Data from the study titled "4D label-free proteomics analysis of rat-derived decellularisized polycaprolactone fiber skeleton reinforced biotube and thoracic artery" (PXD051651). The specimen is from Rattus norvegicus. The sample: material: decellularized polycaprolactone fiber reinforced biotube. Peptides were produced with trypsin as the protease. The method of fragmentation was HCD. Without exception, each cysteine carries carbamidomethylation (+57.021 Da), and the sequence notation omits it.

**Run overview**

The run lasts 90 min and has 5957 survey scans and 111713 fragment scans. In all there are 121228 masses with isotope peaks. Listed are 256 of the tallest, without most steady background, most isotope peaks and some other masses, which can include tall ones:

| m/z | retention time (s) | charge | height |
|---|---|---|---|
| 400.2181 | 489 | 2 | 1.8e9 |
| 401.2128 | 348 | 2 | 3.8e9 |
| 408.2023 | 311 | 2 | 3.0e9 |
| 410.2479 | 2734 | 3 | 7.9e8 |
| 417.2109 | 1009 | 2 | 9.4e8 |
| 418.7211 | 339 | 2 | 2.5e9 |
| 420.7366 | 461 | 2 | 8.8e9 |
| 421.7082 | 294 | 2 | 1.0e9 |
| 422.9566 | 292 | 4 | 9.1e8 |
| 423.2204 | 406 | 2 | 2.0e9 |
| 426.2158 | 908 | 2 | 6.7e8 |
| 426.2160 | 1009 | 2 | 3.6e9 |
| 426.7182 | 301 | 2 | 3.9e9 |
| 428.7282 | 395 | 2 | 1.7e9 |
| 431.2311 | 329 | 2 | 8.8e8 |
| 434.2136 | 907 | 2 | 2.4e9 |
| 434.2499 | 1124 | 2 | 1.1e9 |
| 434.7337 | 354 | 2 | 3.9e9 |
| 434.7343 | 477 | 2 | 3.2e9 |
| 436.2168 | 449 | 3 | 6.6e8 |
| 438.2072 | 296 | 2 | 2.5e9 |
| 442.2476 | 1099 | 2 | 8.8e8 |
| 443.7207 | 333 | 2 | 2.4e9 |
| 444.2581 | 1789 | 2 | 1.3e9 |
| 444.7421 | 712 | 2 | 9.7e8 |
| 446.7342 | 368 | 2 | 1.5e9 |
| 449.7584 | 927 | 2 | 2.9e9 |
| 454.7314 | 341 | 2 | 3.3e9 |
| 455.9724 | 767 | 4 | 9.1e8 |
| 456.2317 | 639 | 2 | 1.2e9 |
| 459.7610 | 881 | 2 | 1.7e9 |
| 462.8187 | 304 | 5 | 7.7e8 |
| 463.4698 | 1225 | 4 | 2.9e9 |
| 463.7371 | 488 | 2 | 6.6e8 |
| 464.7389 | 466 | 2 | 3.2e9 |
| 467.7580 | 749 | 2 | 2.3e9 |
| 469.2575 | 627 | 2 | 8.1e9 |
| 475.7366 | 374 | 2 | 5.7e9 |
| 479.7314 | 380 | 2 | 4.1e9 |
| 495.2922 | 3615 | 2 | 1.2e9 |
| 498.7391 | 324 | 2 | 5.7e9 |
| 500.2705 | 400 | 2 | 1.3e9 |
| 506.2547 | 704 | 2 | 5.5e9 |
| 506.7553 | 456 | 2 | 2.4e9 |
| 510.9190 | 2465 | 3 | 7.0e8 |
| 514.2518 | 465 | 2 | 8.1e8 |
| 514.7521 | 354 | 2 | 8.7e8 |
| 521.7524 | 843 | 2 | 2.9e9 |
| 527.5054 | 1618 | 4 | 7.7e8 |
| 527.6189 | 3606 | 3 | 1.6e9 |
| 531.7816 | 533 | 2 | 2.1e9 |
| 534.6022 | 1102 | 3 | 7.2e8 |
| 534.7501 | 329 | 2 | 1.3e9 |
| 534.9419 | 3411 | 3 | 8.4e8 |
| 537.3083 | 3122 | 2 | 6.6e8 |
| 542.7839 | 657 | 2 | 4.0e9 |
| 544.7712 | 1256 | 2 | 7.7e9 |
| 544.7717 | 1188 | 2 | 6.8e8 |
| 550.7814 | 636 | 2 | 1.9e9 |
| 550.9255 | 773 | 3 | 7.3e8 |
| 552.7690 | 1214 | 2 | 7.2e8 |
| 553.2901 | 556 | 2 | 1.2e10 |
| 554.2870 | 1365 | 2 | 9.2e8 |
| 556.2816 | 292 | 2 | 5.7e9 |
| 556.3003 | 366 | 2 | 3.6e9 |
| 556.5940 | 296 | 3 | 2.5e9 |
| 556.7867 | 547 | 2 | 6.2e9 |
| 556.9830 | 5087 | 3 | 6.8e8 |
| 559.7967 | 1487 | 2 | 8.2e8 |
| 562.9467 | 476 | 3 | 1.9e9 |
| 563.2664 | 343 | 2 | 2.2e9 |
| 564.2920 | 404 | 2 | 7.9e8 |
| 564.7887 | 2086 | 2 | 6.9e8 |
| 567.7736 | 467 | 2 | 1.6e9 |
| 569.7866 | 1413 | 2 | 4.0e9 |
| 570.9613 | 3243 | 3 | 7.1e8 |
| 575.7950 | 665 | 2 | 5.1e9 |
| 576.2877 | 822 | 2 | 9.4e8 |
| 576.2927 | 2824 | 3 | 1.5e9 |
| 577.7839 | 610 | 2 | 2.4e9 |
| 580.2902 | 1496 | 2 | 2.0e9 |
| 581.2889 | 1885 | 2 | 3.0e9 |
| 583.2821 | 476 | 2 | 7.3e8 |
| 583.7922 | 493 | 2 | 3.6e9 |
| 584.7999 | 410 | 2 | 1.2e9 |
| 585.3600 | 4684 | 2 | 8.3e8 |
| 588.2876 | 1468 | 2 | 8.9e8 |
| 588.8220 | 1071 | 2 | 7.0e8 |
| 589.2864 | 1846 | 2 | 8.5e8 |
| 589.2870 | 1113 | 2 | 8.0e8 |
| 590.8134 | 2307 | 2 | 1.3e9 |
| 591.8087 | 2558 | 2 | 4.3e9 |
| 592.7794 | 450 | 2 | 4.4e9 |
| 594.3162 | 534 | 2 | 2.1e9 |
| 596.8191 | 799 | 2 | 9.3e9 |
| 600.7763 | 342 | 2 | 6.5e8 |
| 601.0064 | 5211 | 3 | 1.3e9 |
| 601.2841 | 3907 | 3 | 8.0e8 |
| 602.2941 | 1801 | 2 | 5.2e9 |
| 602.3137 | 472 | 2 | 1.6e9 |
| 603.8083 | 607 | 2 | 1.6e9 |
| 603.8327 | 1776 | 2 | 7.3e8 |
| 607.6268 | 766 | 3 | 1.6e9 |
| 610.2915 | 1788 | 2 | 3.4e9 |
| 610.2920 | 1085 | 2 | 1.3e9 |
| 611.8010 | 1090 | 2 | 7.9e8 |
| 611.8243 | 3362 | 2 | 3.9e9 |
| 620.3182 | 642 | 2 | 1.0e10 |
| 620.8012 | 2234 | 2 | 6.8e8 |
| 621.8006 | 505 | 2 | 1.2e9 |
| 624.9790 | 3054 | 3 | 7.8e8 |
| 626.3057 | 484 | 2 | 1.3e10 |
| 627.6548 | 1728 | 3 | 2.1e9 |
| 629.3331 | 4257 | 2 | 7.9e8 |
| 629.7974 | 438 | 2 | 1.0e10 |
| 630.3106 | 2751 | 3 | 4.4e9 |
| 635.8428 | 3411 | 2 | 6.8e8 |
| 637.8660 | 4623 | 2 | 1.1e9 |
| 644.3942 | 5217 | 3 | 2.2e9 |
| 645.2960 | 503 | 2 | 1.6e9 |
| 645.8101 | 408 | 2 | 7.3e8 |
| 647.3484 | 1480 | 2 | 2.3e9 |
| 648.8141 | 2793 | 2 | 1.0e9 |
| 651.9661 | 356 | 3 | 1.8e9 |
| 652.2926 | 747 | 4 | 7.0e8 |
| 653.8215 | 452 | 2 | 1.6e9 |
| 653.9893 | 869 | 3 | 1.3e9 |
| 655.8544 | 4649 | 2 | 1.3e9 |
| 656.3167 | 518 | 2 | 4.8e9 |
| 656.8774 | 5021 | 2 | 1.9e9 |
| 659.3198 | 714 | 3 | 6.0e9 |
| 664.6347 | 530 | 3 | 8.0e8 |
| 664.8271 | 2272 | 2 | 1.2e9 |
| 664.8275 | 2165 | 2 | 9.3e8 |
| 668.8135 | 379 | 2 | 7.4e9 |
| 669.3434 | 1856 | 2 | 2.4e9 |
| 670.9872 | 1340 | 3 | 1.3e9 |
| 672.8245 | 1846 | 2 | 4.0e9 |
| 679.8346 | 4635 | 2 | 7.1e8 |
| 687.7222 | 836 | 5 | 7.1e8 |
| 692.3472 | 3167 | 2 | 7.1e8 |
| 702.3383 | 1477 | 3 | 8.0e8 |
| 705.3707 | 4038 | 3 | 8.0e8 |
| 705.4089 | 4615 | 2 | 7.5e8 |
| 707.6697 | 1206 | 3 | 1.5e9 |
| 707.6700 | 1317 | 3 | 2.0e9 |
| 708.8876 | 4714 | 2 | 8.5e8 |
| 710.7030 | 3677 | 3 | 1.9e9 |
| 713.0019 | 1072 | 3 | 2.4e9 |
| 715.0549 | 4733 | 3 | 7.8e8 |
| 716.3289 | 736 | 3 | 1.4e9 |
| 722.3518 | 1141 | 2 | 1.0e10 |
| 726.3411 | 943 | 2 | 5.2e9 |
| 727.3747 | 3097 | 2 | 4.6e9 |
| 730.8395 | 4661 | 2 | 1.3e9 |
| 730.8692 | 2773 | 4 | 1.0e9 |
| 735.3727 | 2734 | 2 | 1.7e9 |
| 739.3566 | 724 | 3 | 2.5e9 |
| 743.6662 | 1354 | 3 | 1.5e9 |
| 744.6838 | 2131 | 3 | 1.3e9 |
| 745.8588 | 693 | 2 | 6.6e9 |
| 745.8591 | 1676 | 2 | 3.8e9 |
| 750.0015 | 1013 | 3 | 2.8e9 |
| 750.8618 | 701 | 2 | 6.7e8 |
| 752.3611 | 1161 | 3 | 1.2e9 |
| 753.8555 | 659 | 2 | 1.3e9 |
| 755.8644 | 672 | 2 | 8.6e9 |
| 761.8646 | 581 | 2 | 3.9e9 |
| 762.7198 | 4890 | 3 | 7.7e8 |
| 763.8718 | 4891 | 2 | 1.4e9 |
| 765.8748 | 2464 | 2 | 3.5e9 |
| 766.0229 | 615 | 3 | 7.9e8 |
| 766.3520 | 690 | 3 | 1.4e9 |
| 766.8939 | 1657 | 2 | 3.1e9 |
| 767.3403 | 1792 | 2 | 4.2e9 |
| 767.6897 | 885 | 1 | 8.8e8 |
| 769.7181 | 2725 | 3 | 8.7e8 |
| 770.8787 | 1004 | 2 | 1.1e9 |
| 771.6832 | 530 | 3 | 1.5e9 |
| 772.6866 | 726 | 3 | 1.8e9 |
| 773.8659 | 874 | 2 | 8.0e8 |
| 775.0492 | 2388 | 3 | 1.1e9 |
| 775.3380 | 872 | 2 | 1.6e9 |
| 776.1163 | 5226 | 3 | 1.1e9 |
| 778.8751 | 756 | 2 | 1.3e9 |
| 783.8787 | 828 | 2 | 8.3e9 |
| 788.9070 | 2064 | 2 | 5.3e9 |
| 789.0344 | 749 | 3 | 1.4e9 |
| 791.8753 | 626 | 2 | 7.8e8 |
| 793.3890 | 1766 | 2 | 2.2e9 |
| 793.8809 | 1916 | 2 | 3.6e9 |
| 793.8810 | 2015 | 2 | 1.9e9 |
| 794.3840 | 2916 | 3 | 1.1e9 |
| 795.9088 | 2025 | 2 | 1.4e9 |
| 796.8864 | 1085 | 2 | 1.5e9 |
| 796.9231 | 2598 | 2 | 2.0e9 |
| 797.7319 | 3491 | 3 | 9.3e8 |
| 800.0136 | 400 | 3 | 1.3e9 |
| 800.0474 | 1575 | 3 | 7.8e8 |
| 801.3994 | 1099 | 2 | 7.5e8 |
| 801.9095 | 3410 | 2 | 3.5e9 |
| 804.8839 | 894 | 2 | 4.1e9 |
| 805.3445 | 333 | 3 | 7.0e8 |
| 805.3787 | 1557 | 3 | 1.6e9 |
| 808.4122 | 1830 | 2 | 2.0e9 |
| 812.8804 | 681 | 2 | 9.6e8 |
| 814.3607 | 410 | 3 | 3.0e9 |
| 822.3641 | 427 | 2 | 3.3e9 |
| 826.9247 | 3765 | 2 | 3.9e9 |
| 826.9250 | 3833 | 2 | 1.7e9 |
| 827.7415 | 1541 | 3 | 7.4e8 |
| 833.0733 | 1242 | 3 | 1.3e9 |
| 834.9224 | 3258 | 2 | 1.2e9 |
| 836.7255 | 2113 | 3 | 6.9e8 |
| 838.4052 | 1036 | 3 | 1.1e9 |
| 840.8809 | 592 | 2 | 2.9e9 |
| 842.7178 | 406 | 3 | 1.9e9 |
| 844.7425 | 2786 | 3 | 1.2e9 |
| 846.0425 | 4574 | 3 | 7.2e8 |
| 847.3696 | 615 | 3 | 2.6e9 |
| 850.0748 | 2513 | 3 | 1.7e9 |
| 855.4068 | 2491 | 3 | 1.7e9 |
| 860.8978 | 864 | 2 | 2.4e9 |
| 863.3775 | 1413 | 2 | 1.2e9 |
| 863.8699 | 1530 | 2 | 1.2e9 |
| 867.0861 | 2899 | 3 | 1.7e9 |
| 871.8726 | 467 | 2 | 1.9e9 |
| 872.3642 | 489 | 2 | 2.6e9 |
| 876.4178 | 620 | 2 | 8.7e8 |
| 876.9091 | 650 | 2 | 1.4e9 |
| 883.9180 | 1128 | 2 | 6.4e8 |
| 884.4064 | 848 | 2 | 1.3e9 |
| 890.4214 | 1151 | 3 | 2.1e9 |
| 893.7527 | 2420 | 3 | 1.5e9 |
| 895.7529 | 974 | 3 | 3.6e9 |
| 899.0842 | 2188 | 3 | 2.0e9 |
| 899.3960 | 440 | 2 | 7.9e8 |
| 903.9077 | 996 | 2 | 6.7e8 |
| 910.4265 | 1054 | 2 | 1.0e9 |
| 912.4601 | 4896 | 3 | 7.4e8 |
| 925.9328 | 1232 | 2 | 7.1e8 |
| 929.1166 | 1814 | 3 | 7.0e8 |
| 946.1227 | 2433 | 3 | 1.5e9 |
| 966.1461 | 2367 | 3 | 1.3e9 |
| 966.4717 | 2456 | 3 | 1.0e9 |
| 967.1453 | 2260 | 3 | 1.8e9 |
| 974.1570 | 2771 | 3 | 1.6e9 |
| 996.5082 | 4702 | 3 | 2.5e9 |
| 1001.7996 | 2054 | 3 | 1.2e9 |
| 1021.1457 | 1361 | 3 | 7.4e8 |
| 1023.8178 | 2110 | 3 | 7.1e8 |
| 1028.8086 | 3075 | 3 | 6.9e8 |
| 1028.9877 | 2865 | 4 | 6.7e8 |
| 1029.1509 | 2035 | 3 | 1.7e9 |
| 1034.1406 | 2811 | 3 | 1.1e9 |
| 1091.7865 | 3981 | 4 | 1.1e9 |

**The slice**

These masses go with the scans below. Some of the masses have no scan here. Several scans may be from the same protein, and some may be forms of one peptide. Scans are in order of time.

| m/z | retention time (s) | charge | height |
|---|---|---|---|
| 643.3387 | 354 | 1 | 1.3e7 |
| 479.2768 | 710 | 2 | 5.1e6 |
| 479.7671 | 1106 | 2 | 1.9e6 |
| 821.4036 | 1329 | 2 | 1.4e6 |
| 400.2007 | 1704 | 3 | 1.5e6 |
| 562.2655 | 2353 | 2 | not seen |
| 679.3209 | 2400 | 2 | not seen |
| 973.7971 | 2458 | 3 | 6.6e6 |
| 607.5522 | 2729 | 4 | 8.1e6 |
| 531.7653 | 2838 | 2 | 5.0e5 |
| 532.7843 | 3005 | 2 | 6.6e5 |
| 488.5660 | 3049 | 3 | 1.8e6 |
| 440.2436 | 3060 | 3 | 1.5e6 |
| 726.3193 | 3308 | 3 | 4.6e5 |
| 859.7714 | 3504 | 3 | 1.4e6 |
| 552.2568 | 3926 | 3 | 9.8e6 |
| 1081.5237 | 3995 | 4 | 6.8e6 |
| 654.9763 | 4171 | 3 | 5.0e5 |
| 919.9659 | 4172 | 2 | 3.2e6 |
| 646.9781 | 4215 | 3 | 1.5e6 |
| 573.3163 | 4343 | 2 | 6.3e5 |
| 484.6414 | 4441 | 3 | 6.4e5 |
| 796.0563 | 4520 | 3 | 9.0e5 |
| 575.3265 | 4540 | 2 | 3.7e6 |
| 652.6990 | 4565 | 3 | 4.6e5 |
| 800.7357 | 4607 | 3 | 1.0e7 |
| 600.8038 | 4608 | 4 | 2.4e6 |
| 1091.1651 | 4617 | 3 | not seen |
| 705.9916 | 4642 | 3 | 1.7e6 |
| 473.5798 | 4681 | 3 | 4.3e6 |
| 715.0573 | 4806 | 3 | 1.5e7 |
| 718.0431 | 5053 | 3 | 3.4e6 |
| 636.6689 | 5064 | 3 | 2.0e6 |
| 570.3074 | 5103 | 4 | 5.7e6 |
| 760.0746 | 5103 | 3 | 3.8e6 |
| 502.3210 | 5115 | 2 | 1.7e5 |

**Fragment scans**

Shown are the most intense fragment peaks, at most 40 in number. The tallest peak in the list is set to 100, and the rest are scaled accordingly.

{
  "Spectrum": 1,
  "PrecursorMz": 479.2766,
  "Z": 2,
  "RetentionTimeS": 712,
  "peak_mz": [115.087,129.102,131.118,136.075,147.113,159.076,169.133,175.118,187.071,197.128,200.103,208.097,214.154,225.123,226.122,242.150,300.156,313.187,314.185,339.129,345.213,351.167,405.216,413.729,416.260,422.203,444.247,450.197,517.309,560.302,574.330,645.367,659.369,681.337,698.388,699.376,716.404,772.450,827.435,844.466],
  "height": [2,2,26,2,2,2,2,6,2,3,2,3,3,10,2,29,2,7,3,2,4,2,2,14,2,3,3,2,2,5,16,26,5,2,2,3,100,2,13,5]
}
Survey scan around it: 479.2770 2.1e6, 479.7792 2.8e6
Hits: {"LQAAGTQLR": "firm, 99%"}
Ions assigned:
716.404  y7
242.150  b2
645.367  y6
574.330  y5
413.729  y8-H2O++
827.435  y8-NH3
225.123  b2-NH3
313.187  b3
175.118  y1
844.466  y8
214.154  a2
314.185  y6-H2O++
699.376  y7-NH3
416.260  y3
517.309  y4
159.076  internal-GT
200.103  internal-QA
698.388  y7-H2O
Likely co-fragmented peptide: DALVSQPTK [z=2] - y1 147.113, b2 187.071, b3 300.156, y3 345.213, y5 560.302, y6 659.369, y7 772.450

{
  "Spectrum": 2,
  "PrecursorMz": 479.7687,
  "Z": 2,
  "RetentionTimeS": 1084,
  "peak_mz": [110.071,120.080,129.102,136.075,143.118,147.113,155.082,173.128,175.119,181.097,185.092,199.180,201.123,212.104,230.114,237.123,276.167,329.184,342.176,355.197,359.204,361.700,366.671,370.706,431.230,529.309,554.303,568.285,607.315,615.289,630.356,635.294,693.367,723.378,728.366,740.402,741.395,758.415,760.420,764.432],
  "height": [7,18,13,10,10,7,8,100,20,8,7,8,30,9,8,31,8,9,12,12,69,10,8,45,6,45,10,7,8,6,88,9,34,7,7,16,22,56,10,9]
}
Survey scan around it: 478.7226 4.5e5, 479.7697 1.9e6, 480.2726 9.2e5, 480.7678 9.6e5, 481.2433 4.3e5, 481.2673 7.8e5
Hits: {"SLQTGIPSR": "firm, 99%"}
Ions assigned:
173.128  a2
630.356  y6
359.204  y3
758.415  y7
529.309  y5
370.706  y7-H2O++
201.123  b2
741.395  y7-NH3
175.119  y1
740.402  y7-H2O
355.197  internal-GIPS
342.176  y3-NH3
212.104  internal-QT-H2O
329.184  b3
230.114  internal-QT
185.092  internal-PS

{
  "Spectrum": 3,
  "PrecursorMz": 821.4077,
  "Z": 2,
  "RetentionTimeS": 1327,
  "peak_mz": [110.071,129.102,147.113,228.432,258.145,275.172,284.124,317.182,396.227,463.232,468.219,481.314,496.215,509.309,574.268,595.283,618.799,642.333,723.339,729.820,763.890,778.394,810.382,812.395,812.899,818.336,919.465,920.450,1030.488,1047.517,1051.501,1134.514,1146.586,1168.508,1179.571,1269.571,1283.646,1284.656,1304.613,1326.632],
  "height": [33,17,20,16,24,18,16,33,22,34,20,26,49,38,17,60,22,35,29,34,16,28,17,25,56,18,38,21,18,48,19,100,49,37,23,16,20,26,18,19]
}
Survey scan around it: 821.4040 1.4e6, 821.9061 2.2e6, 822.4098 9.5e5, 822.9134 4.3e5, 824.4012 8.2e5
Hits: {"DTAAHVQSQLQGMQK": "firm, 99%"}
Ions assigned:
595.283  b6
812.899  prec-NH3++
496.215  b5
1146.586  y10
1047.517  y9
919.465  y8
642.333  y11++
463.232  y4
110.071  imm(H)
723.339  b7
1284.656  y11 13C
812.395  prec-H2O++
258.145  y2-NH3
1179.571  b11
618.799  b12++
147.113  y1
468.219  a5
1283.646  y11
1051.501  b10
1030.488  y9-NH3
275.172  y2
810.382  b8
574.268  y5-NH3
129.102  y1-H2O
763.890  y14++

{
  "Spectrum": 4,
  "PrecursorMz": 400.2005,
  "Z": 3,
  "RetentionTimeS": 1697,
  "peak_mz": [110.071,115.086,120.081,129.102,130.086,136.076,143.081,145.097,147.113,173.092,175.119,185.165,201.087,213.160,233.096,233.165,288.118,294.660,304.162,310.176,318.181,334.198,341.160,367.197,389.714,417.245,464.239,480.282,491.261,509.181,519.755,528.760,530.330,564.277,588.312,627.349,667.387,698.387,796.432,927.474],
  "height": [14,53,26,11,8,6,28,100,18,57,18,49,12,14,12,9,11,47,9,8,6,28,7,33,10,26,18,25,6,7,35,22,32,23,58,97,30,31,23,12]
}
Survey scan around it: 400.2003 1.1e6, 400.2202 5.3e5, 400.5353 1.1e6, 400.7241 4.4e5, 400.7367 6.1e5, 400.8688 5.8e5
Hits: {"AAEMEHLLER": "firm, 99%"}
Ions assigned:
115.086  a2
519.755  y8-H2O++
530.330  y4
667.387  y5
143.081  b2
334.198  y5++
417.245  y3
564.277  y9++
796.432  y6
528.760  y8++
175.119  y1
464.239  y7++
110.071  imm(H)
927.474  y7
389.714  y6-H2O++
304.162  y2

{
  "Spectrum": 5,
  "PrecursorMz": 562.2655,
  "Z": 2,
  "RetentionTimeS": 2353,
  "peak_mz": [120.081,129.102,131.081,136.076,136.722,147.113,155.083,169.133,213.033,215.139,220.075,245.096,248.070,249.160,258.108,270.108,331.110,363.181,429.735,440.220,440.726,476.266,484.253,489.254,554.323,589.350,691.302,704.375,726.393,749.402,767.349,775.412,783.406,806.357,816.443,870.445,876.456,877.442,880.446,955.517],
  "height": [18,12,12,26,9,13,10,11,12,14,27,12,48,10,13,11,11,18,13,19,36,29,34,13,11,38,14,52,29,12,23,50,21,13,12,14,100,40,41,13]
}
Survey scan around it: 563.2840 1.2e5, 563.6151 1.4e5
Hits: {"SCTADLLMGR": "firm, 99%"}
Ions assigned:
876.456  y8
704.375  y6
775.412  y7
248.070  b2
589.350  y5
476.266  y4
220.075  a2
363.181  y3
331.110  b3-H2O

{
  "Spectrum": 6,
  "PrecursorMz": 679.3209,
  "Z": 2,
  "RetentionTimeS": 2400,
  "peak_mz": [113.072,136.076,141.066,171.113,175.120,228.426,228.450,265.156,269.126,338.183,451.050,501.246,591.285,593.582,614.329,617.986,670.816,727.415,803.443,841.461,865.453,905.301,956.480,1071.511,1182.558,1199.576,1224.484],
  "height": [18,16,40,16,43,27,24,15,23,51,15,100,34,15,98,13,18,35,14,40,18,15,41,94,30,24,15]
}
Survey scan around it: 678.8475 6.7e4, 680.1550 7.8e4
Hits: {"GTQDDNLLYYR": "firm, 99%"}
Ions assigned:
501.246  y3
614.329  y4
1071.511  y8
338.183  y2
175.120  y1
956.480  y7
841.461  y6
141.066  b2-H2O
727.415  y5
591.285  y9-H2O++
1182.558  y9-NH3
1199.576  y9
269.126  b3-H2O
670.816  prec-NH3++
136.076  imm(Y)

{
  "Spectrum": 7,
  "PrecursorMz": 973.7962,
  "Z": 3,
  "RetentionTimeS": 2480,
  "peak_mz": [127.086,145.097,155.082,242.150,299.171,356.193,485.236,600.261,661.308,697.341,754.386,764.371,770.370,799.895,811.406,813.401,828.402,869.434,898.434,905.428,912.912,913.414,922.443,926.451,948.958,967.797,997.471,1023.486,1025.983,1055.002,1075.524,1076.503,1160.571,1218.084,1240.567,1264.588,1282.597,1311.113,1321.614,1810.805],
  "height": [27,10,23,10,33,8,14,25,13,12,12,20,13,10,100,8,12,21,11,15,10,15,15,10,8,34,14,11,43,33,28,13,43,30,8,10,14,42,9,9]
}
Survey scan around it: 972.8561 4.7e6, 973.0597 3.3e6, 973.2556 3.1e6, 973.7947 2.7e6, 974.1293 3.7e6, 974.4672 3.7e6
Hits: unassigned

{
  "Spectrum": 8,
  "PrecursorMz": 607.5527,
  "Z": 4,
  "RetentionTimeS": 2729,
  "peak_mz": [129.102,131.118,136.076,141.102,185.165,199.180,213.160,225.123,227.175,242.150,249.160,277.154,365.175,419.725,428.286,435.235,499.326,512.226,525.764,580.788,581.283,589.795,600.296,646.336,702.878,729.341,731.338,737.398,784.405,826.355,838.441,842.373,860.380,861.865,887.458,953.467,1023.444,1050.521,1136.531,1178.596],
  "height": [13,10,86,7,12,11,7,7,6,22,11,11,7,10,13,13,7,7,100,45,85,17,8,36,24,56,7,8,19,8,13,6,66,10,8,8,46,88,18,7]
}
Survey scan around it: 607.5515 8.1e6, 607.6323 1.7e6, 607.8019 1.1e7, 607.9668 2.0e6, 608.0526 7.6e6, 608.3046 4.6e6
Hits: none found

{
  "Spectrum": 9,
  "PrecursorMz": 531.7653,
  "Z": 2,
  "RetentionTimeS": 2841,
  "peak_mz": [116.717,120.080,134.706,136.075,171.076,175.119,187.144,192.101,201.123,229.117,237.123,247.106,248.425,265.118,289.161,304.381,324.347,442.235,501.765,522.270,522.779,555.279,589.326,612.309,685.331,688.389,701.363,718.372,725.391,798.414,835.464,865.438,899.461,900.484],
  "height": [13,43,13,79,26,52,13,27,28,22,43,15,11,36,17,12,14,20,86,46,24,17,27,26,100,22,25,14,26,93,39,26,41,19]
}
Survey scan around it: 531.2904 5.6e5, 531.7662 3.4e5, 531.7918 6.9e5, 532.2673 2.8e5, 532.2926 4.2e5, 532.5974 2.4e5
Hits: {"YTIYFEAR": "firm, 99%"}
Ions assigned:
685.331  y5
798.414  y6
136.075  imm(Y)
175.119  y1
522.270  y4
237.123  a2
120.080  imm(F)
899.461  y7
265.118  b2
247.106  b2-H2O

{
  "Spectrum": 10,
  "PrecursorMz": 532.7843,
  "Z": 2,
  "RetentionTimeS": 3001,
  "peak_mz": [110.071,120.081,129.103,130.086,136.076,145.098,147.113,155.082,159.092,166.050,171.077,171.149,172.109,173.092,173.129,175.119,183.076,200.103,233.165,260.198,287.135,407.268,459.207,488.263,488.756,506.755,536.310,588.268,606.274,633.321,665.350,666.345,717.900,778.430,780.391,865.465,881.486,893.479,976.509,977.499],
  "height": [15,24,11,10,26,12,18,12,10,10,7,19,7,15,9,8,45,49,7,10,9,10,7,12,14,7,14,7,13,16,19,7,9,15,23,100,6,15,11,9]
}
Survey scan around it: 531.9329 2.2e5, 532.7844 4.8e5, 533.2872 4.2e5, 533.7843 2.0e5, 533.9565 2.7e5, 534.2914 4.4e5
Hits: {"AQSLEEFIK": "firm, 99%"}
Ions assigned:
865.465  y7
200.103  b2
183.076  b2-NH3
120.081  imm(F)
665.350  y5
147.113  y1
778.430  y6
488.756  y8-NH3++
536.310  y4
488.263  y8-H2O++
129.103  y1-H2O
976.509  y8-NH3
407.268  y3
130.086  y1-NH3
260.198  y2
287.135  b3
172.109  a2
459.207  internal-SLEE

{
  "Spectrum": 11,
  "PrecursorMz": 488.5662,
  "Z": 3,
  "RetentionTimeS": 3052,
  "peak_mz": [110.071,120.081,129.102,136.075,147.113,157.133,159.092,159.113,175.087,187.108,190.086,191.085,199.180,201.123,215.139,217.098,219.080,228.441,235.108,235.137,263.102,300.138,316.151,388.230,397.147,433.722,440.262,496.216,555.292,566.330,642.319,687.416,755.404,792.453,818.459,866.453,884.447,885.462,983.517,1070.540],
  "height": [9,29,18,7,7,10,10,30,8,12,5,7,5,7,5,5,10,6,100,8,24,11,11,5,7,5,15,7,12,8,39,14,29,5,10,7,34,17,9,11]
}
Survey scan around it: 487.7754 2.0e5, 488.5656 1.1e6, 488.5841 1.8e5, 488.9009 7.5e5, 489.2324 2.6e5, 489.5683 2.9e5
Hits: {"DFMSVELSDGHVK": "firm, 99%"}
Ions assigned:
235.108  a2
642.319  y6
884.447  y8
159.113  internal-SV-CO
120.081  imm(F)
755.404  y7
263.102  b2
129.102  y1-H2O
440.262  y4
187.108  internal-SV
555.292  y5
1070.540  y10
316.151  internal-SVE
219.080  internal-MS
983.517  y9
110.071  imm(H)
201.123  internal-LS
397.147  internal-SDGH
191.085  internal-MS-CO
147.113  y1
433.722  y8-H2O++

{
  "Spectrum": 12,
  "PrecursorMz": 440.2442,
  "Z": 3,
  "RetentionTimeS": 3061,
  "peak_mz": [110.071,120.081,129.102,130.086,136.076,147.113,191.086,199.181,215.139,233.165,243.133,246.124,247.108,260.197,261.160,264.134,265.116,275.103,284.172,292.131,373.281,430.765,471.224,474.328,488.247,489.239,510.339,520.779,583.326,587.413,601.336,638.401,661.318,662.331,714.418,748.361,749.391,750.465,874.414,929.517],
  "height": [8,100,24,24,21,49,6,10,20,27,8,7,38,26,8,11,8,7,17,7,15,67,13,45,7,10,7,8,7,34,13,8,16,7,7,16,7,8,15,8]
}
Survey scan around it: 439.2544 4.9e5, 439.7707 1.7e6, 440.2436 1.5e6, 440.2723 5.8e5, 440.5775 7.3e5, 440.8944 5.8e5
Hits: {"FLEYQQLIHK": "firm, 99%"}
Ions assigned:
120.081  imm(F)
147.113  y1
233.165  a2
130.086  y1-NH3
129.102  y1-H2O
136.076  imm(Y)
284.172  y2
110.071  imm(H)
261.160  b2
638.401  y5
520.779  y8-H2O++
929.517  y7
510.339  y4

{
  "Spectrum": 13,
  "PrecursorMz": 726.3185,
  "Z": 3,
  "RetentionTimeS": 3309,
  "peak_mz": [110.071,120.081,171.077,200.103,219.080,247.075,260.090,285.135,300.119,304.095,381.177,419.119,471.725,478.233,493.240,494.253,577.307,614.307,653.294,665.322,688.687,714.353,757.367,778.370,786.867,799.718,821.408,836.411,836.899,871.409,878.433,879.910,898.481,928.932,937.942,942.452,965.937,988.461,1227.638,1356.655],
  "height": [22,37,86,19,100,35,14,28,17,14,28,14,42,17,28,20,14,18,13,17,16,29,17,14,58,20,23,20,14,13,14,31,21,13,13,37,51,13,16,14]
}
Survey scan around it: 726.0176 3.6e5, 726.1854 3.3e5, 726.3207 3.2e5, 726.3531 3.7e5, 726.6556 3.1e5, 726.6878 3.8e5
Hits: {"DMGDSVSEESNQALHVAMEK": "firm, 99%"}
Ions assigned:
219.080  a2
786.867  y14++
965.937  y18++
247.075  b2
879.910  y16++
714.353  y6
110.071  imm(H)
898.481  y8
836.411  y15++
200.103  internal-QA
614.307  y11++
478.233  y4
1227.638  y11
778.370  y14-NH3++
304.095  b3
419.119  b4
1356.655  y12
577.307  y5
871.409  y16-NH3++
928.932  y17-NH3++

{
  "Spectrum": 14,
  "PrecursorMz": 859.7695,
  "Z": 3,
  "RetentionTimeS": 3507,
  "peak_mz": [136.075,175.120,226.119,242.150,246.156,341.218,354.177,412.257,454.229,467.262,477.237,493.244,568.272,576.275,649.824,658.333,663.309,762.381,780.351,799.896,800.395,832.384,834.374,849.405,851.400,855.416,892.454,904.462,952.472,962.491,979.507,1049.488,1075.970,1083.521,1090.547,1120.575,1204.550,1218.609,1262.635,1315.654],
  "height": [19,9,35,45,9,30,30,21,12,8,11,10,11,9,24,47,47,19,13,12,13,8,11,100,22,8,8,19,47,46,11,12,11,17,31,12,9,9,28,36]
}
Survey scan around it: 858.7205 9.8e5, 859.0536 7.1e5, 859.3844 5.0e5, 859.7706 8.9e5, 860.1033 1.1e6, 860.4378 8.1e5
Hits: {"IQVAPQLDNPDAPQQISVSNSEAR": "firm, 99%"}
Ions assigned:
849.405  y8
658.333  y12++
663.309  y6
962.491  y9
242.150  b2
1315.654  y12
226.119  internal-PQ
1090.547  y10
354.177  internal-PQQ
341.218  b3
1262.635  b12
649.824  y12-NH3++
412.257  b4
762.381  y7
1083.521  y20++
800.395  y15++ 13C
454.229  internal-PQLD
799.896  y15++
568.272  internal-PQLDN
979.507  b9
175.120  y1
576.275  y5
246.156  y2
1218.609  y11
467.262  internal-PQQI
832.384  y8-NH3

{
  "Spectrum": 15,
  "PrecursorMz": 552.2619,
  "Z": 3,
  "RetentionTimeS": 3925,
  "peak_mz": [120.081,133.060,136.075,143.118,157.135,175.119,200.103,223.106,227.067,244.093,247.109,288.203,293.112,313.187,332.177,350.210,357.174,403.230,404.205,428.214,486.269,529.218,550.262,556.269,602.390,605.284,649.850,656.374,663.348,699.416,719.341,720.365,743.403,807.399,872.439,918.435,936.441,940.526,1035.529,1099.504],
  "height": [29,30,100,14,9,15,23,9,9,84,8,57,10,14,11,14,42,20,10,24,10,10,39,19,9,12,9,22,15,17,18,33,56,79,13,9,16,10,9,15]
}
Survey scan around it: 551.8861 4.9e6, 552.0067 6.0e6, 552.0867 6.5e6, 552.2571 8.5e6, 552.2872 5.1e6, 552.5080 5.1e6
Hits: {"DQLAQYESGLM[Oxidation]DLR": "firm, 99%"}
Ions assigned:
136.075  imm(Y)
244.093  b2
807.399  y7
288.203  y2
743.403  y7-CH4SO
357.174  b3
550.262  y4
720.365  y6
428.214  b4
200.103  internal-AQ
656.374  y6-CH4SO
403.230  y3
556.269  b5
719.341  b6
936.441  y8
663.348  y5
1099.504  y9
175.119  y1
313.187  internal-QLA
872.439  y8-CH4SO
605.284  y10-H2O++
332.177  y5++
293.112  internal-YE
486.269  y4-CH4SO
404.205  y7++
918.435  y8-H2O
227.067  b2-NH3

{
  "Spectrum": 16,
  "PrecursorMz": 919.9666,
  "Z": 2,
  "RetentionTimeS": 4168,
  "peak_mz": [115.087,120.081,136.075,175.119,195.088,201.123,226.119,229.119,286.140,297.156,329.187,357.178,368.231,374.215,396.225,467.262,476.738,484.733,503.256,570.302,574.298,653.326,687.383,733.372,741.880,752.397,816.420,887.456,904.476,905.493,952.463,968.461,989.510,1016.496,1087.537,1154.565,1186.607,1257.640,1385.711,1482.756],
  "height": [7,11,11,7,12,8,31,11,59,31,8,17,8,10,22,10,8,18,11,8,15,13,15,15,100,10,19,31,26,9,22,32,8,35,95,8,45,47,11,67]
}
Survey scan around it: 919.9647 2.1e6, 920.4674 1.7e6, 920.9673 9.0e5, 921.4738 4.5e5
Hits: {"DLGAPQAVAEAELAEAQR": "firm, 99%"}
Ions assigned:
741.880  y14++
1087.537  y10
1482.756  y14
286.140  b3
1257.640  y12
1186.607  y11
1016.496  y9
297.156  internal-APQ
887.456  y8
226.119  internal-PQ
396.225  internal-PQAV
952.463  b10
816.420  y7
357.178  b4
687.383  y6
733.372  y14-NH3++
574.298  y5
653.326  b7
503.256  y4
229.119  b2
1385.711  y13
752.397  b8
374.215  y3
467.262  internal-PQAVA
201.123  a2
175.119  y1

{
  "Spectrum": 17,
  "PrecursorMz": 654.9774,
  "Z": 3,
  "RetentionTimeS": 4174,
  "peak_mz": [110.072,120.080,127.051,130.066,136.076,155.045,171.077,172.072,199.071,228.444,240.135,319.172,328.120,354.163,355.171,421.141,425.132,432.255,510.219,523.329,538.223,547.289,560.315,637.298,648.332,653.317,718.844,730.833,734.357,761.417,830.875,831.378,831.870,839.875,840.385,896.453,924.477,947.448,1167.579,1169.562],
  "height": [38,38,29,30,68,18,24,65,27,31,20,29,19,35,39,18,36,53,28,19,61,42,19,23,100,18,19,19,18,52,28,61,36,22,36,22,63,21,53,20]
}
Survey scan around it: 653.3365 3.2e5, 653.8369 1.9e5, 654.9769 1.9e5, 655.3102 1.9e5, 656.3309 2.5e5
Hits: {"GNIQDMHGWYLTDLSGR": "firm, 99%"}
Ions assigned:
648.332  y6
136.076  imm(Y)
172.072  b2
924.477  y8
831.378  y14-NH3++
432.255  y4
1167.579  y10
761.417  y7
547.289  y5
110.072  imm(H)
319.172  y3
830.875  y14-H2O++
839.875  y14++
155.045  b2-NH3

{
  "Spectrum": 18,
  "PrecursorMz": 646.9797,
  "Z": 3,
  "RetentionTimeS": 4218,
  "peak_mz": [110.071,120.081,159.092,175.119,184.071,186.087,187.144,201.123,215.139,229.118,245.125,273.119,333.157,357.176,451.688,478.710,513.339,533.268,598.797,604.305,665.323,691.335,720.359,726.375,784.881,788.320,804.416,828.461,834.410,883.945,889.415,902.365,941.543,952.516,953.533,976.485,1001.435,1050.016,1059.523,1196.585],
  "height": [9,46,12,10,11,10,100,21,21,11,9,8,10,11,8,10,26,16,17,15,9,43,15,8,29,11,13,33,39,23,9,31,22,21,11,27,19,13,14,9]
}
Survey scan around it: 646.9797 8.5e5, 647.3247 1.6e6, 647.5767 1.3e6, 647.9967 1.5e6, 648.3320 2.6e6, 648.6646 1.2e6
Hits: {"DIQMTQSPSFLSASVGDR": "good, 90%"}
Ions assigned:
120.081  imm(F)
691.335  y7
201.123  a2
533.268  y5
604.305  y6
804.416  y8
229.118  b2
357.176  b3
175.119  y1
273.119  y2-NH3

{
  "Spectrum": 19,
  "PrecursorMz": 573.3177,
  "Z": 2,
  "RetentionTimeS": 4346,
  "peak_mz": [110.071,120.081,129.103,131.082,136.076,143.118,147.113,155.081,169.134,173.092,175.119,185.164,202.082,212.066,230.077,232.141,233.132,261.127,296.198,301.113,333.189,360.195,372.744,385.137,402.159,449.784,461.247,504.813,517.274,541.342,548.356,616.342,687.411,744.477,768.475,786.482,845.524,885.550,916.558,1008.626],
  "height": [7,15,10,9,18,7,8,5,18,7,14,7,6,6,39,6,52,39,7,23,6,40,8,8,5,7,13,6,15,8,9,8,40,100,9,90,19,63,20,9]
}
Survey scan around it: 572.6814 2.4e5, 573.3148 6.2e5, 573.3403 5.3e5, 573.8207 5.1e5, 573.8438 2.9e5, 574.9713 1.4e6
Hits: {"DNATPVFLLR": "firm, 99%"}
Ions assigned:
744.477  y6
230.077  b2
301.113  b3
916.558  y8
845.524  y7
120.081  imm(F)
175.119  y1
548.356  y4
385.137  b4-NH3
372.744  y6++
449.784  y8-H2O++
212.066  b2-H2O
202.082  a2
402.159  b4
Likely co-fragmented peptide: M[Oxidation]LVVLLQGTR [z=2] - b2 261.127, y3 333.189, b3 360.195, y4 461.247, y6 687.411, y7 786.482, y8 885.550

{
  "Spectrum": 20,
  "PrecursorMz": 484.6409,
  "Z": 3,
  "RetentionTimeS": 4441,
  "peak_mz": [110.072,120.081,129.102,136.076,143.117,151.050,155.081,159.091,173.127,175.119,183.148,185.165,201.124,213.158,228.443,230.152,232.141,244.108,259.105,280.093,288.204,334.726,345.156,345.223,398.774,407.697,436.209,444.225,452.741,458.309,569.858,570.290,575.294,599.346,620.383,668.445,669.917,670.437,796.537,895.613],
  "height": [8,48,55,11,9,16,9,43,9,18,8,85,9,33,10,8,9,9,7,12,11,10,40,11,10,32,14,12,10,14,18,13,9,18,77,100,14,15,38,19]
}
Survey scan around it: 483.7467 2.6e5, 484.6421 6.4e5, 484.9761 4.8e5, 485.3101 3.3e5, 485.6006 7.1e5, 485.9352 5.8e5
Hits: {"LVTGWVKPIIIGR": "firm, 99%"}
Ions assigned:
668.445  y6
185.165  a2
620.383  y11++
159.091  imm(W)
345.156  internal-TGW
796.537  y7
213.158  b2
895.613  y8
175.119  y1
569.858  y10++
458.309  y4
669.917  y12++
444.225  internal-VTGW
345.223  y3
334.726  y6++
398.774  y7++
173.127  internal-VT-CO
201.124  internal-VT
244.108  internal-GW
232.141  y2

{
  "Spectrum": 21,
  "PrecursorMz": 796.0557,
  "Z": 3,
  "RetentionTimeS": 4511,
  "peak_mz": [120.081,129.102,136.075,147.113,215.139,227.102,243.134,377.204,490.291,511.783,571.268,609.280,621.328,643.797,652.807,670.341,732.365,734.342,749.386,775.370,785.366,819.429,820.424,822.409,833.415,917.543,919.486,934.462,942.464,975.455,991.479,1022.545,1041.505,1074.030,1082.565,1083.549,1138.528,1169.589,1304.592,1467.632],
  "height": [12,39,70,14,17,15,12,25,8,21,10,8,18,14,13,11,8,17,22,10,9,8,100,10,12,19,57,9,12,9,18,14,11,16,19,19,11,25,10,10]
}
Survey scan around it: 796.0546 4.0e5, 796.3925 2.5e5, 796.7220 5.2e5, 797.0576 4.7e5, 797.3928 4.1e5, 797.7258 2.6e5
Hits: {"VKDPTEYTGPESYVAQMITEK": "firm, 99%"}
Ions assigned:
820.424  y7
136.075  imm(Y)
919.486  y8
129.102  y1-H2O
1169.589  y10
377.204  y3
749.386  y6
1082.565  y9
991.479  b9
621.328  y5
215.139  internal-IT
734.342  b13++
227.102  internal-PE
147.113  y1
643.797  b12-H2O++
652.807  b12++
833.415  b7
670.341  b6
1304.592  b12
775.370  b14-NH3++
934.462  b8
609.280  b11++
490.291  y4
732.365  y6-NH3

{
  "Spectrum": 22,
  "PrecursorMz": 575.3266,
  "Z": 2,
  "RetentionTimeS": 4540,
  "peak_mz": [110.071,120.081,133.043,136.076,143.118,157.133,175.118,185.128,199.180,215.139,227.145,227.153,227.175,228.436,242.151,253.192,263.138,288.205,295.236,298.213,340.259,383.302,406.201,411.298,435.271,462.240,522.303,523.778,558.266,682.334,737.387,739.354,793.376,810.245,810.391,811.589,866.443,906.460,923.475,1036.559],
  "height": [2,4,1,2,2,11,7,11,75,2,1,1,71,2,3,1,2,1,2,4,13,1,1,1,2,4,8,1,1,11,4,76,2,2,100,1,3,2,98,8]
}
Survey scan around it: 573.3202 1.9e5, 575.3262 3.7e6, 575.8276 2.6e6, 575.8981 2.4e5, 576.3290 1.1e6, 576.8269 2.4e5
Hits: {"LLLAGCSFLR": "firm, 99%"}
Ions assigned:
810.391  y7
923.475  y8
739.354  y6
199.180  a2
227.175  b2
340.259  b3
157.133  internal-LA-CO
682.334  y5
185.128  internal-LA
522.303  y4
1036.559  y9
175.118  y1
462.240  y8++
120.081  imm(F)
298.213  internal-LLA
242.151  internal-LAG
435.271  y3
288.205  y2
133.043  imm(C(cam))
411.298  b4
383.302  a4

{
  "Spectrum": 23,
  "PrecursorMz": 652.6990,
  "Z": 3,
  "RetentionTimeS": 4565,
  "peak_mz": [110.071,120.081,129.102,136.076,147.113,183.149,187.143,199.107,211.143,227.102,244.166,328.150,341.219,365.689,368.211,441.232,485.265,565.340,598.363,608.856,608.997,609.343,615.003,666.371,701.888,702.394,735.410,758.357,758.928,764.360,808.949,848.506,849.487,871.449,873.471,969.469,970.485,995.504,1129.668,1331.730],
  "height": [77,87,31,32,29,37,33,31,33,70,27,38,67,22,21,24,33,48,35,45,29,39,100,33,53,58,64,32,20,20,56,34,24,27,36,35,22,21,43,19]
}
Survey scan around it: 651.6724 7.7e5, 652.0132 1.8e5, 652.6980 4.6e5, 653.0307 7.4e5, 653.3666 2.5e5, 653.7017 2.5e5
Hits: {"LPETLADSPALLHLGSPPK": "firm, 99%"}
Ions assigned:
615.003  y18+++
110.071  imm(H)
227.102  internal-PE
341.219  y3
735.410  y7
702.394  y14++ 13C
808.949  y16++
701.888  y14++
565.340  y11++
608.856  y12++
1129.668  y11
328.150  internal-PET
183.149  a2
873.471  y17++
598.363  y6
848.506  y8
485.265  y5
211.143  b2
666.371  y13++
199.107  internal-PE-CO
129.102  y1-H2O
147.113  y1
244.166  y2
441.232  b4
995.504  b10
368.211  y7++
1331.730  y13

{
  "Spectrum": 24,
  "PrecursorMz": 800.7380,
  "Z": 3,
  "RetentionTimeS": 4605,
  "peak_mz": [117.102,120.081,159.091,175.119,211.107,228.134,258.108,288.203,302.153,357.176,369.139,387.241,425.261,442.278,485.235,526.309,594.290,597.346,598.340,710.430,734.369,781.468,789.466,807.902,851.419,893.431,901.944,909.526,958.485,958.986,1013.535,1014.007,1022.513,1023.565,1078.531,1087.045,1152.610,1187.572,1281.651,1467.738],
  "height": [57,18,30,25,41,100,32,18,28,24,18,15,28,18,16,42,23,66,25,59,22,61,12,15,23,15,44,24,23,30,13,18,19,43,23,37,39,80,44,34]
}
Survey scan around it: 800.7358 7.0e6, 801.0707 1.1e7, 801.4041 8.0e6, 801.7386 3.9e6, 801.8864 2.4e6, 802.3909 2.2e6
Hits: {"VQEQLTSFWEENQALATHIR": "firm, 99%"}
Ions assigned:
228.134  b2
597.346  y5
781.468  y7
710.430  y6
901.944  y15++
1281.651  y11
1023.565  y9
526.309  y4
211.107  b2-NH3
1152.610  y10
1087.045  y18++
1467.738  y12
258.108  internal-QE
159.091  imm(W)
958.986  y16++ 13C
425.261  y3
175.119  y1
909.526  y8
357.176  b3
851.419  y14++
958.485  y16++
1078.531  y18-NH3++
734.369  y12++
1022.513  y17++
288.203  y2
1014.007  y17-NH3++
120.081  imm(F)
485.235  b4
807.902  y13++
893.431  y15-NH3++

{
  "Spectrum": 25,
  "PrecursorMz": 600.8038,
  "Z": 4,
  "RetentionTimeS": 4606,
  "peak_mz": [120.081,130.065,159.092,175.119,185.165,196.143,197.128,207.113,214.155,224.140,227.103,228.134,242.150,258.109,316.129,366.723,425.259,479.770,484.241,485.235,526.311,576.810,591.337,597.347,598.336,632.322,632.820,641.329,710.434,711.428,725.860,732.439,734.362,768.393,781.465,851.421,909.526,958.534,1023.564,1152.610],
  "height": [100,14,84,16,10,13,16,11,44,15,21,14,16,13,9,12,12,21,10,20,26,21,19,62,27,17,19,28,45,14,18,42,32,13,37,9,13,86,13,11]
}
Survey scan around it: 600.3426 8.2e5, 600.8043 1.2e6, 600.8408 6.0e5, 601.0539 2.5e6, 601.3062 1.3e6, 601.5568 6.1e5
Same neutral mass as scan 24, in a different charge state and at about the same time. The peaks in common include that scan's y5, y6, y7, y8, y9, y10, y12++ and y14++.
Hits: {"VQEQLTSFWEENQALATHIR": "firm, 99%"}
Ions assigned:
120.081  imm(F)
159.092  imm(W)
597.347  y5
710.434  y6
214.155  internal-QL-CO
781.465  y7
734.362  y12++
641.329  y11++
526.311  y4
576.810  y10++
485.235  b4
632.820  y11-NH3++
725.860  y12-NH3++
632.322  y11-H2O++
242.150  internal-QL
175.119  y1
228.134  b2
258.109  internal-QE
909.526  y8
1023.564  y9
768.393  b7-H2O
425.259  y3
1152.610  y10
316.129  internal-WE
851.421  y14++

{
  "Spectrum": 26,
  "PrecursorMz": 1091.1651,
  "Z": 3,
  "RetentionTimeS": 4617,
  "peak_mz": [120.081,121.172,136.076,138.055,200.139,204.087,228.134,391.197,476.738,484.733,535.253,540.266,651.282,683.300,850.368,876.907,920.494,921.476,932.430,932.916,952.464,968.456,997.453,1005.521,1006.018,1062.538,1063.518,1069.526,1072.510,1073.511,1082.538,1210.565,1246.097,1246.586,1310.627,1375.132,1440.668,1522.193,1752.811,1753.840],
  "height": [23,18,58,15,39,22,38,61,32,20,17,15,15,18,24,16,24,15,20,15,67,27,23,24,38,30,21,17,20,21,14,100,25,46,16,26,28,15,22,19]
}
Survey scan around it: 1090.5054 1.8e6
Hits: {"NLYMEQ[Deamidated]APVDLDQPTSSFHVGTCFANAEK with an M+1 precursor": "tentative, 45%", "NLYMEQAPVDLDQPTSSFHVGTCFANAEK with an M+2 precursor": "speculative, 30%", "NLYMEQAPVDLDQ[Deamidated]PTSSFHVGTCFANAEK with an M+1 precursor": "speculative, 10%"}
Ions assigned (top candidate):
1210.565  y22++
391.197  b3
136.076  imm(Y)
200.139  a2
228.134  b2
1440.668  y26++
1375.132  y25++
1246.097  y23++
997.453  y9
120.081  imm(F)
1752.811  y16
932.430  y17-NH3++
876.907  y16++
1310.627  y24++
1522.193  y27++
540.266  internal-PVDLD
651.282  b5

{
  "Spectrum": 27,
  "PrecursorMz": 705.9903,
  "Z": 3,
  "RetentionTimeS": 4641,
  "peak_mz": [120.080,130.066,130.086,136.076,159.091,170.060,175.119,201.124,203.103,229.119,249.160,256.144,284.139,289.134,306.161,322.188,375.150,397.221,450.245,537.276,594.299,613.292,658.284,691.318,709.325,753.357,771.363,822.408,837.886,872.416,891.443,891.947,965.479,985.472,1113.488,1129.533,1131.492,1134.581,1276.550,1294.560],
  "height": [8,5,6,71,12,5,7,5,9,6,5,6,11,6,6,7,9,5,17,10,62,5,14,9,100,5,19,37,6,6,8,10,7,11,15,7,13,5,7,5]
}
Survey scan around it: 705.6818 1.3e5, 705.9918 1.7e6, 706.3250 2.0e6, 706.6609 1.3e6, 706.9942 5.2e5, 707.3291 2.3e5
Hits: {"TTGDPWLTDGSYLDGSGFAR": "firm, 99%"}
Ions assigned:
709.325  y7
136.076  imm(Y)
594.299  y6
822.408  y8
771.363  b7
450.245  y4
1113.488  b11-H2O
658.284  b6
1131.492  b11
159.091  imm(W)
284.139  internal-PW
985.472  y9
537.276  y5
203.103  b2
375.150  b4
691.318  y7-H2O
120.080  imm(F)
175.119  y1
1129.533  y11
1276.550  b12-H2O
872.416  b8
229.119  internal-LD
256.144  internal-PW-CO
753.357  b7-H2O
1294.560  b12
201.124  internal-LD-CO
397.221  internal-PWL

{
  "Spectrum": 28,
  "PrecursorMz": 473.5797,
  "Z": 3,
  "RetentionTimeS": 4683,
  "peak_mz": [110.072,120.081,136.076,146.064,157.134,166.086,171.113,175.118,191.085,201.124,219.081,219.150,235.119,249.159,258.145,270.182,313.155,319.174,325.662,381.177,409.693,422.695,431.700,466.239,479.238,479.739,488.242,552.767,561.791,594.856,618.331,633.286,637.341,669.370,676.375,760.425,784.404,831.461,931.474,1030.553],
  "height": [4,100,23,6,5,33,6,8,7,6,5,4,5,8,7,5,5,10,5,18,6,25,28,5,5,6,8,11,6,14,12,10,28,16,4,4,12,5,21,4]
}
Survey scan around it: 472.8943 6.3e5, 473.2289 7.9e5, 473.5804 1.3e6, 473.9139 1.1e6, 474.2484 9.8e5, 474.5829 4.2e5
Hits: {"MSGLVFFPHLDR": "firm, 99%"}
Ions assigned:
120.081  imm(F)
637.341  y5
931.474  y7
784.404  y6
319.174  y5++
175.118  y1
258.145  internal-SGL
191.085  a2
171.113  internal-GL
235.119  internal-PH
466.239  y7++
219.081  b2
270.182  internal-GLV
110.072  imm(H)
1030.553  y8

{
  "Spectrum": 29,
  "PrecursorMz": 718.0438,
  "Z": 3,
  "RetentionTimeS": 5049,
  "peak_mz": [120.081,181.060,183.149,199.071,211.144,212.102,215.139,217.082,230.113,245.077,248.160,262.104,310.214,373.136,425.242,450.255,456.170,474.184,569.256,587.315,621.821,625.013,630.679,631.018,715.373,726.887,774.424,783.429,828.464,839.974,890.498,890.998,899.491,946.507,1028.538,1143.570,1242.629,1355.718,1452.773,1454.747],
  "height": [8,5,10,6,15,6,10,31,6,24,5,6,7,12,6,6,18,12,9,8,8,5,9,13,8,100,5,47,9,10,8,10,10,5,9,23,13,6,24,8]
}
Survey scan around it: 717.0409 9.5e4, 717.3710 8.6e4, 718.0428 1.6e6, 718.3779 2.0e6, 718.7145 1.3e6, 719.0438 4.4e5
Hits: {"DEQTILPLVDEALQHTTTK": "firm, 99%"}
Ions assigned:
726.887  y13++
783.429  y14++
217.082  a2
1452.773  y13
245.077  b2
1143.570  y10
456.170  b4-H2O
211.144  internal-LP
1242.629  y11
474.184  b4
373.136  b3
183.149  internal-LP-CO
839.974  y15++
215.139  internal-TI
890.998  y16++ 13C
899.491  y8
828.464  y7
569.256  b5-H2O
1028.538  y9
715.373  y6
621.821  y11++
890.498  y16++
587.315  y5
310.214  internal-PLV
212.102  internal-QT-H2O
230.113  internal-QT
450.255  y4
1355.718  y12
425.242  internal-PLVD
774.424  y14-H2O++
248.160  y2

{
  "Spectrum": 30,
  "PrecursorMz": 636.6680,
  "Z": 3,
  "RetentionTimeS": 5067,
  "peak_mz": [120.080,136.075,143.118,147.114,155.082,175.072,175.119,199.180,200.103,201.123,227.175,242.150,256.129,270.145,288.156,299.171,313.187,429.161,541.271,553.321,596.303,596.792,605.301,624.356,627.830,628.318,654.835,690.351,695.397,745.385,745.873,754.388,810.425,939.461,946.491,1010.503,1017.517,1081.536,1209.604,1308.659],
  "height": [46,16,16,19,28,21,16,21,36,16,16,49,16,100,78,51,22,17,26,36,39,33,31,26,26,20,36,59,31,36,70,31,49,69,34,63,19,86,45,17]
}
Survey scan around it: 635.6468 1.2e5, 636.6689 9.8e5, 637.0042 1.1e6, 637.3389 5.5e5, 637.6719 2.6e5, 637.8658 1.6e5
Hits: {"SSILQAVQAAEDAAGHALR": "firm, 99%"}
Ions assigned:
270.145  b3-H2O
1081.536  y11
288.156  b3
745.873  y15-NH3++
939.461  y9
1010.503  y10
690.351  y14++
299.171  internal-QAV
242.150  internal-LQ
810.425  y8
1209.604  y12
596.303  y12-H2O++
654.835  y13++
200.103  internal-QA
745.385  y15-H2O++
553.321  y5
596.792  y12-NH3++
754.388  y15++
605.301  y12++
695.397  y7
541.271  y11++
624.356  y6
313.187  internal-LQA
175.072  b2
199.180  internal-IL-CO
1308.659  y13
201.123  internal-SI
227.175  internal-IL
175.119  y1

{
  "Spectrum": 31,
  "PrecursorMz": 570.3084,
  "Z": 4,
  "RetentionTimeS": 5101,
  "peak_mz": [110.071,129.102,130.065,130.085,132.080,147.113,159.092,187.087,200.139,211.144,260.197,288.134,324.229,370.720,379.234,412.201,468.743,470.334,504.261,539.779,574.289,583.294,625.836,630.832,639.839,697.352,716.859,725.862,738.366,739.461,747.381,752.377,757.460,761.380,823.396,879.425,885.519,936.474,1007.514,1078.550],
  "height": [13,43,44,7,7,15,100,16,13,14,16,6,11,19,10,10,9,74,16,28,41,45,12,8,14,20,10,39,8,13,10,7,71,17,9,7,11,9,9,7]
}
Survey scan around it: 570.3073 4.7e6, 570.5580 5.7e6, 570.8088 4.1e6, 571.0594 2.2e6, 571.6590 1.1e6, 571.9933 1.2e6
Hits: {"AKEDLEHLAASLDGAWTPLLK": "firm, 99%"}
Ions assigned:
159.092  imm(W)
470.334  y4
757.460  y6
583.294  b11++
129.102  y1-H2O
574.289  b11-H2O++
725.862  b14++
539.779  b10++
697.352  b13++
370.720  y6-NH3++
761.380  b15++
504.261  b9++
260.197  y2
147.113  y1
211.144  internal-PL
639.839  b12++
110.071  imm(H)
200.139  b2
885.519  y8
324.229  internal-PLL
379.234  y6++
412.201  b7++
716.859  b14-H2O++
468.743  b8++
823.396  b7
1007.514  b9
936.474  b8
630.832  b12-H2O++
1078.550  b10
752.377  b15-H2O++
130.085  y1-NH3
288.134  internal-WT

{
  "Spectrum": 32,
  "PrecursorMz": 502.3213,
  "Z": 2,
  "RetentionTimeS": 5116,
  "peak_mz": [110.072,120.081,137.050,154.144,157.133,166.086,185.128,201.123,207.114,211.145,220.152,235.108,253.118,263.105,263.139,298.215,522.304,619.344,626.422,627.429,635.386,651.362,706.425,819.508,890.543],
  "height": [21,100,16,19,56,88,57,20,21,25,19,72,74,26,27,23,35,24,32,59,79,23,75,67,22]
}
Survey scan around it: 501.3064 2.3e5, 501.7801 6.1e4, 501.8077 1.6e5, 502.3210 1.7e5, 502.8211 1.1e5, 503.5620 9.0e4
Hits: {"LALALFSLR": "good, 90%"}
Ions assigned:
120.081  imm(F)
635.386  y5
706.425  y6
235.108  internal-FS
819.508  y7
185.128  b2
157.133  a2
522.304  y4
298.215  b3
890.543  y8
207.114  internal-FS-CO
201.123  internal-SL

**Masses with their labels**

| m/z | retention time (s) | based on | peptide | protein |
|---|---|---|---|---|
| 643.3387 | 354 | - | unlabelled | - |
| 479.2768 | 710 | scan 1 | LQAAGTQLR | Lama5 |
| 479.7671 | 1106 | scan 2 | SLQTGIPSR | Ig-like domain-containing protein (A0ABK0L6E8) |
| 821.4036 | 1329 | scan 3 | DTAAHVQSQLQGMQK | Lama5 |
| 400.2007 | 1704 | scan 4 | AAEMEHLLER | Syvn1 |
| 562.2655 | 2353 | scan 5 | SCTADLLMGR | Lama5 |
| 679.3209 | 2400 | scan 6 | GTQDDNLLYYR | Lama5 |
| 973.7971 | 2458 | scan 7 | unlabelled | - |
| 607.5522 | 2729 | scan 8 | unlabelled | - |
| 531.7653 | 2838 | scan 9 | YTIYFEAR | Lama2 |
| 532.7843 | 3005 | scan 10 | AQSLEEFIK | Lama2 |
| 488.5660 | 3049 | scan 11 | DFMSVELSDGHVK | Lama2 |
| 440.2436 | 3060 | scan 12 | FLEYQQLIHK | Wdfy4 |
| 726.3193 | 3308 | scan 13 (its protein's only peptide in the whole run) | DMGDSVSEESNQALHVAMEK | Golga2 (rests on one peptide) |
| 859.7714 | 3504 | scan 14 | IQVAPQLDNPDAPQQISVSNSEAR | Lama2 |
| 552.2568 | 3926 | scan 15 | DQLAQYESGLM[Oxidation]DLR | Lama5 |
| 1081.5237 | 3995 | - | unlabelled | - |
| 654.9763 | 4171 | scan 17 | GNIQDMHGWYLTDLSGR | Lama2 |
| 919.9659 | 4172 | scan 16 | DLGAPQAVAEAELAEAQR | Lama5 |
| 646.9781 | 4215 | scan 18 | DIQMTQSPSFLSASVGDR | Ig-like domain-containing protein (A0ABK0L6E8) |
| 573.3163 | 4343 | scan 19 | DNATPVFLLR | Wdfy4 |
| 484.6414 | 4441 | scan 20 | LVTGWVKPIIIGR | Idh1 |
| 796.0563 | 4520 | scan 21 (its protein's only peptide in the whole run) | VKDPTEYTGPESYVAQMITEK | Itpr2 (rests on one peptide) |
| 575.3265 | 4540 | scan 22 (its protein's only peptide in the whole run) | LLLAGCSFLR | Tmem176a (rests on one peptide) |
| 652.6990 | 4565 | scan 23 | LPETLADSPALLHLGSPPK | Lama5 |
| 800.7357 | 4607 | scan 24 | VQEQLTSFWEENQALATHIR | Lama5 |
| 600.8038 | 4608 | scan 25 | VQEQLTSFWEENQALATHIR | Lama5 |
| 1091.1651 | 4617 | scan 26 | NLYMEQ[Deamidated]APVDLDQPTSSFHVGTCFANAEK with an M+1 precursor (uncertain) | Lama2 |
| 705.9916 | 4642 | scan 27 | TTGDPWLTDGSYLDGSGFAR | Lama5 |
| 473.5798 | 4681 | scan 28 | MSGLVFFPHLDR | Exog |
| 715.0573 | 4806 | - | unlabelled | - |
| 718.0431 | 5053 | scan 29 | DEQTILPLVDEALQHTTTK | Lama2 |
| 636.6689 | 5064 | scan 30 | SSILQAVQAAEDAAGHALR | Lama5 |
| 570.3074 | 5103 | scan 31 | AKEDLEHLAASLDGAWTPLLK | Lama5 |
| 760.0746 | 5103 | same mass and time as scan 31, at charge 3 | AKEDLEHLAASLDGAWTPLLK | Lama5 |
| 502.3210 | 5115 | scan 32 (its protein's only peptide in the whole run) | LALALFSLR | Dhrsx (rests on one peptide) |

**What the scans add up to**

- Scans 1, 3, 5, 6, 15, 16, 23, 24, 25, 27, 30 and 31: 11 peptides of Laminin subunit alpha-5 (Lama5, F1MAN8). These scans cover residues 2328-2345, 2350-2383, 2448-2468, 2524-2542, 2588-2596, 2639-2653, 2934-2953, 3114-3123, 3155-3165 and 3624-3642 of its 3713 residues.
- Scans 2 and 18: 2 peptides of Ig-like domain-containing protein (A0ABK0L6E8). These scans cover residues 4-21 and 56-64 of its 127 residues.
- Scans 9, 10, 11, 14, 17, 26 and 29: 7 peptides of Laminin subunit alpha 2 (Lama2, A0A0G2JWX2). These scans cover residues 534-574, 1207-1225, 1272-1279, 1692-1700, 2404-2416 and 2929-2957 of its 3139 residues.
- Scans 12 and 19: 2 peptides of WDFY family member 4 (Wdfy4, D4A748). These scans cover residues 51-60 and 1318-1327 of its 3187 residues.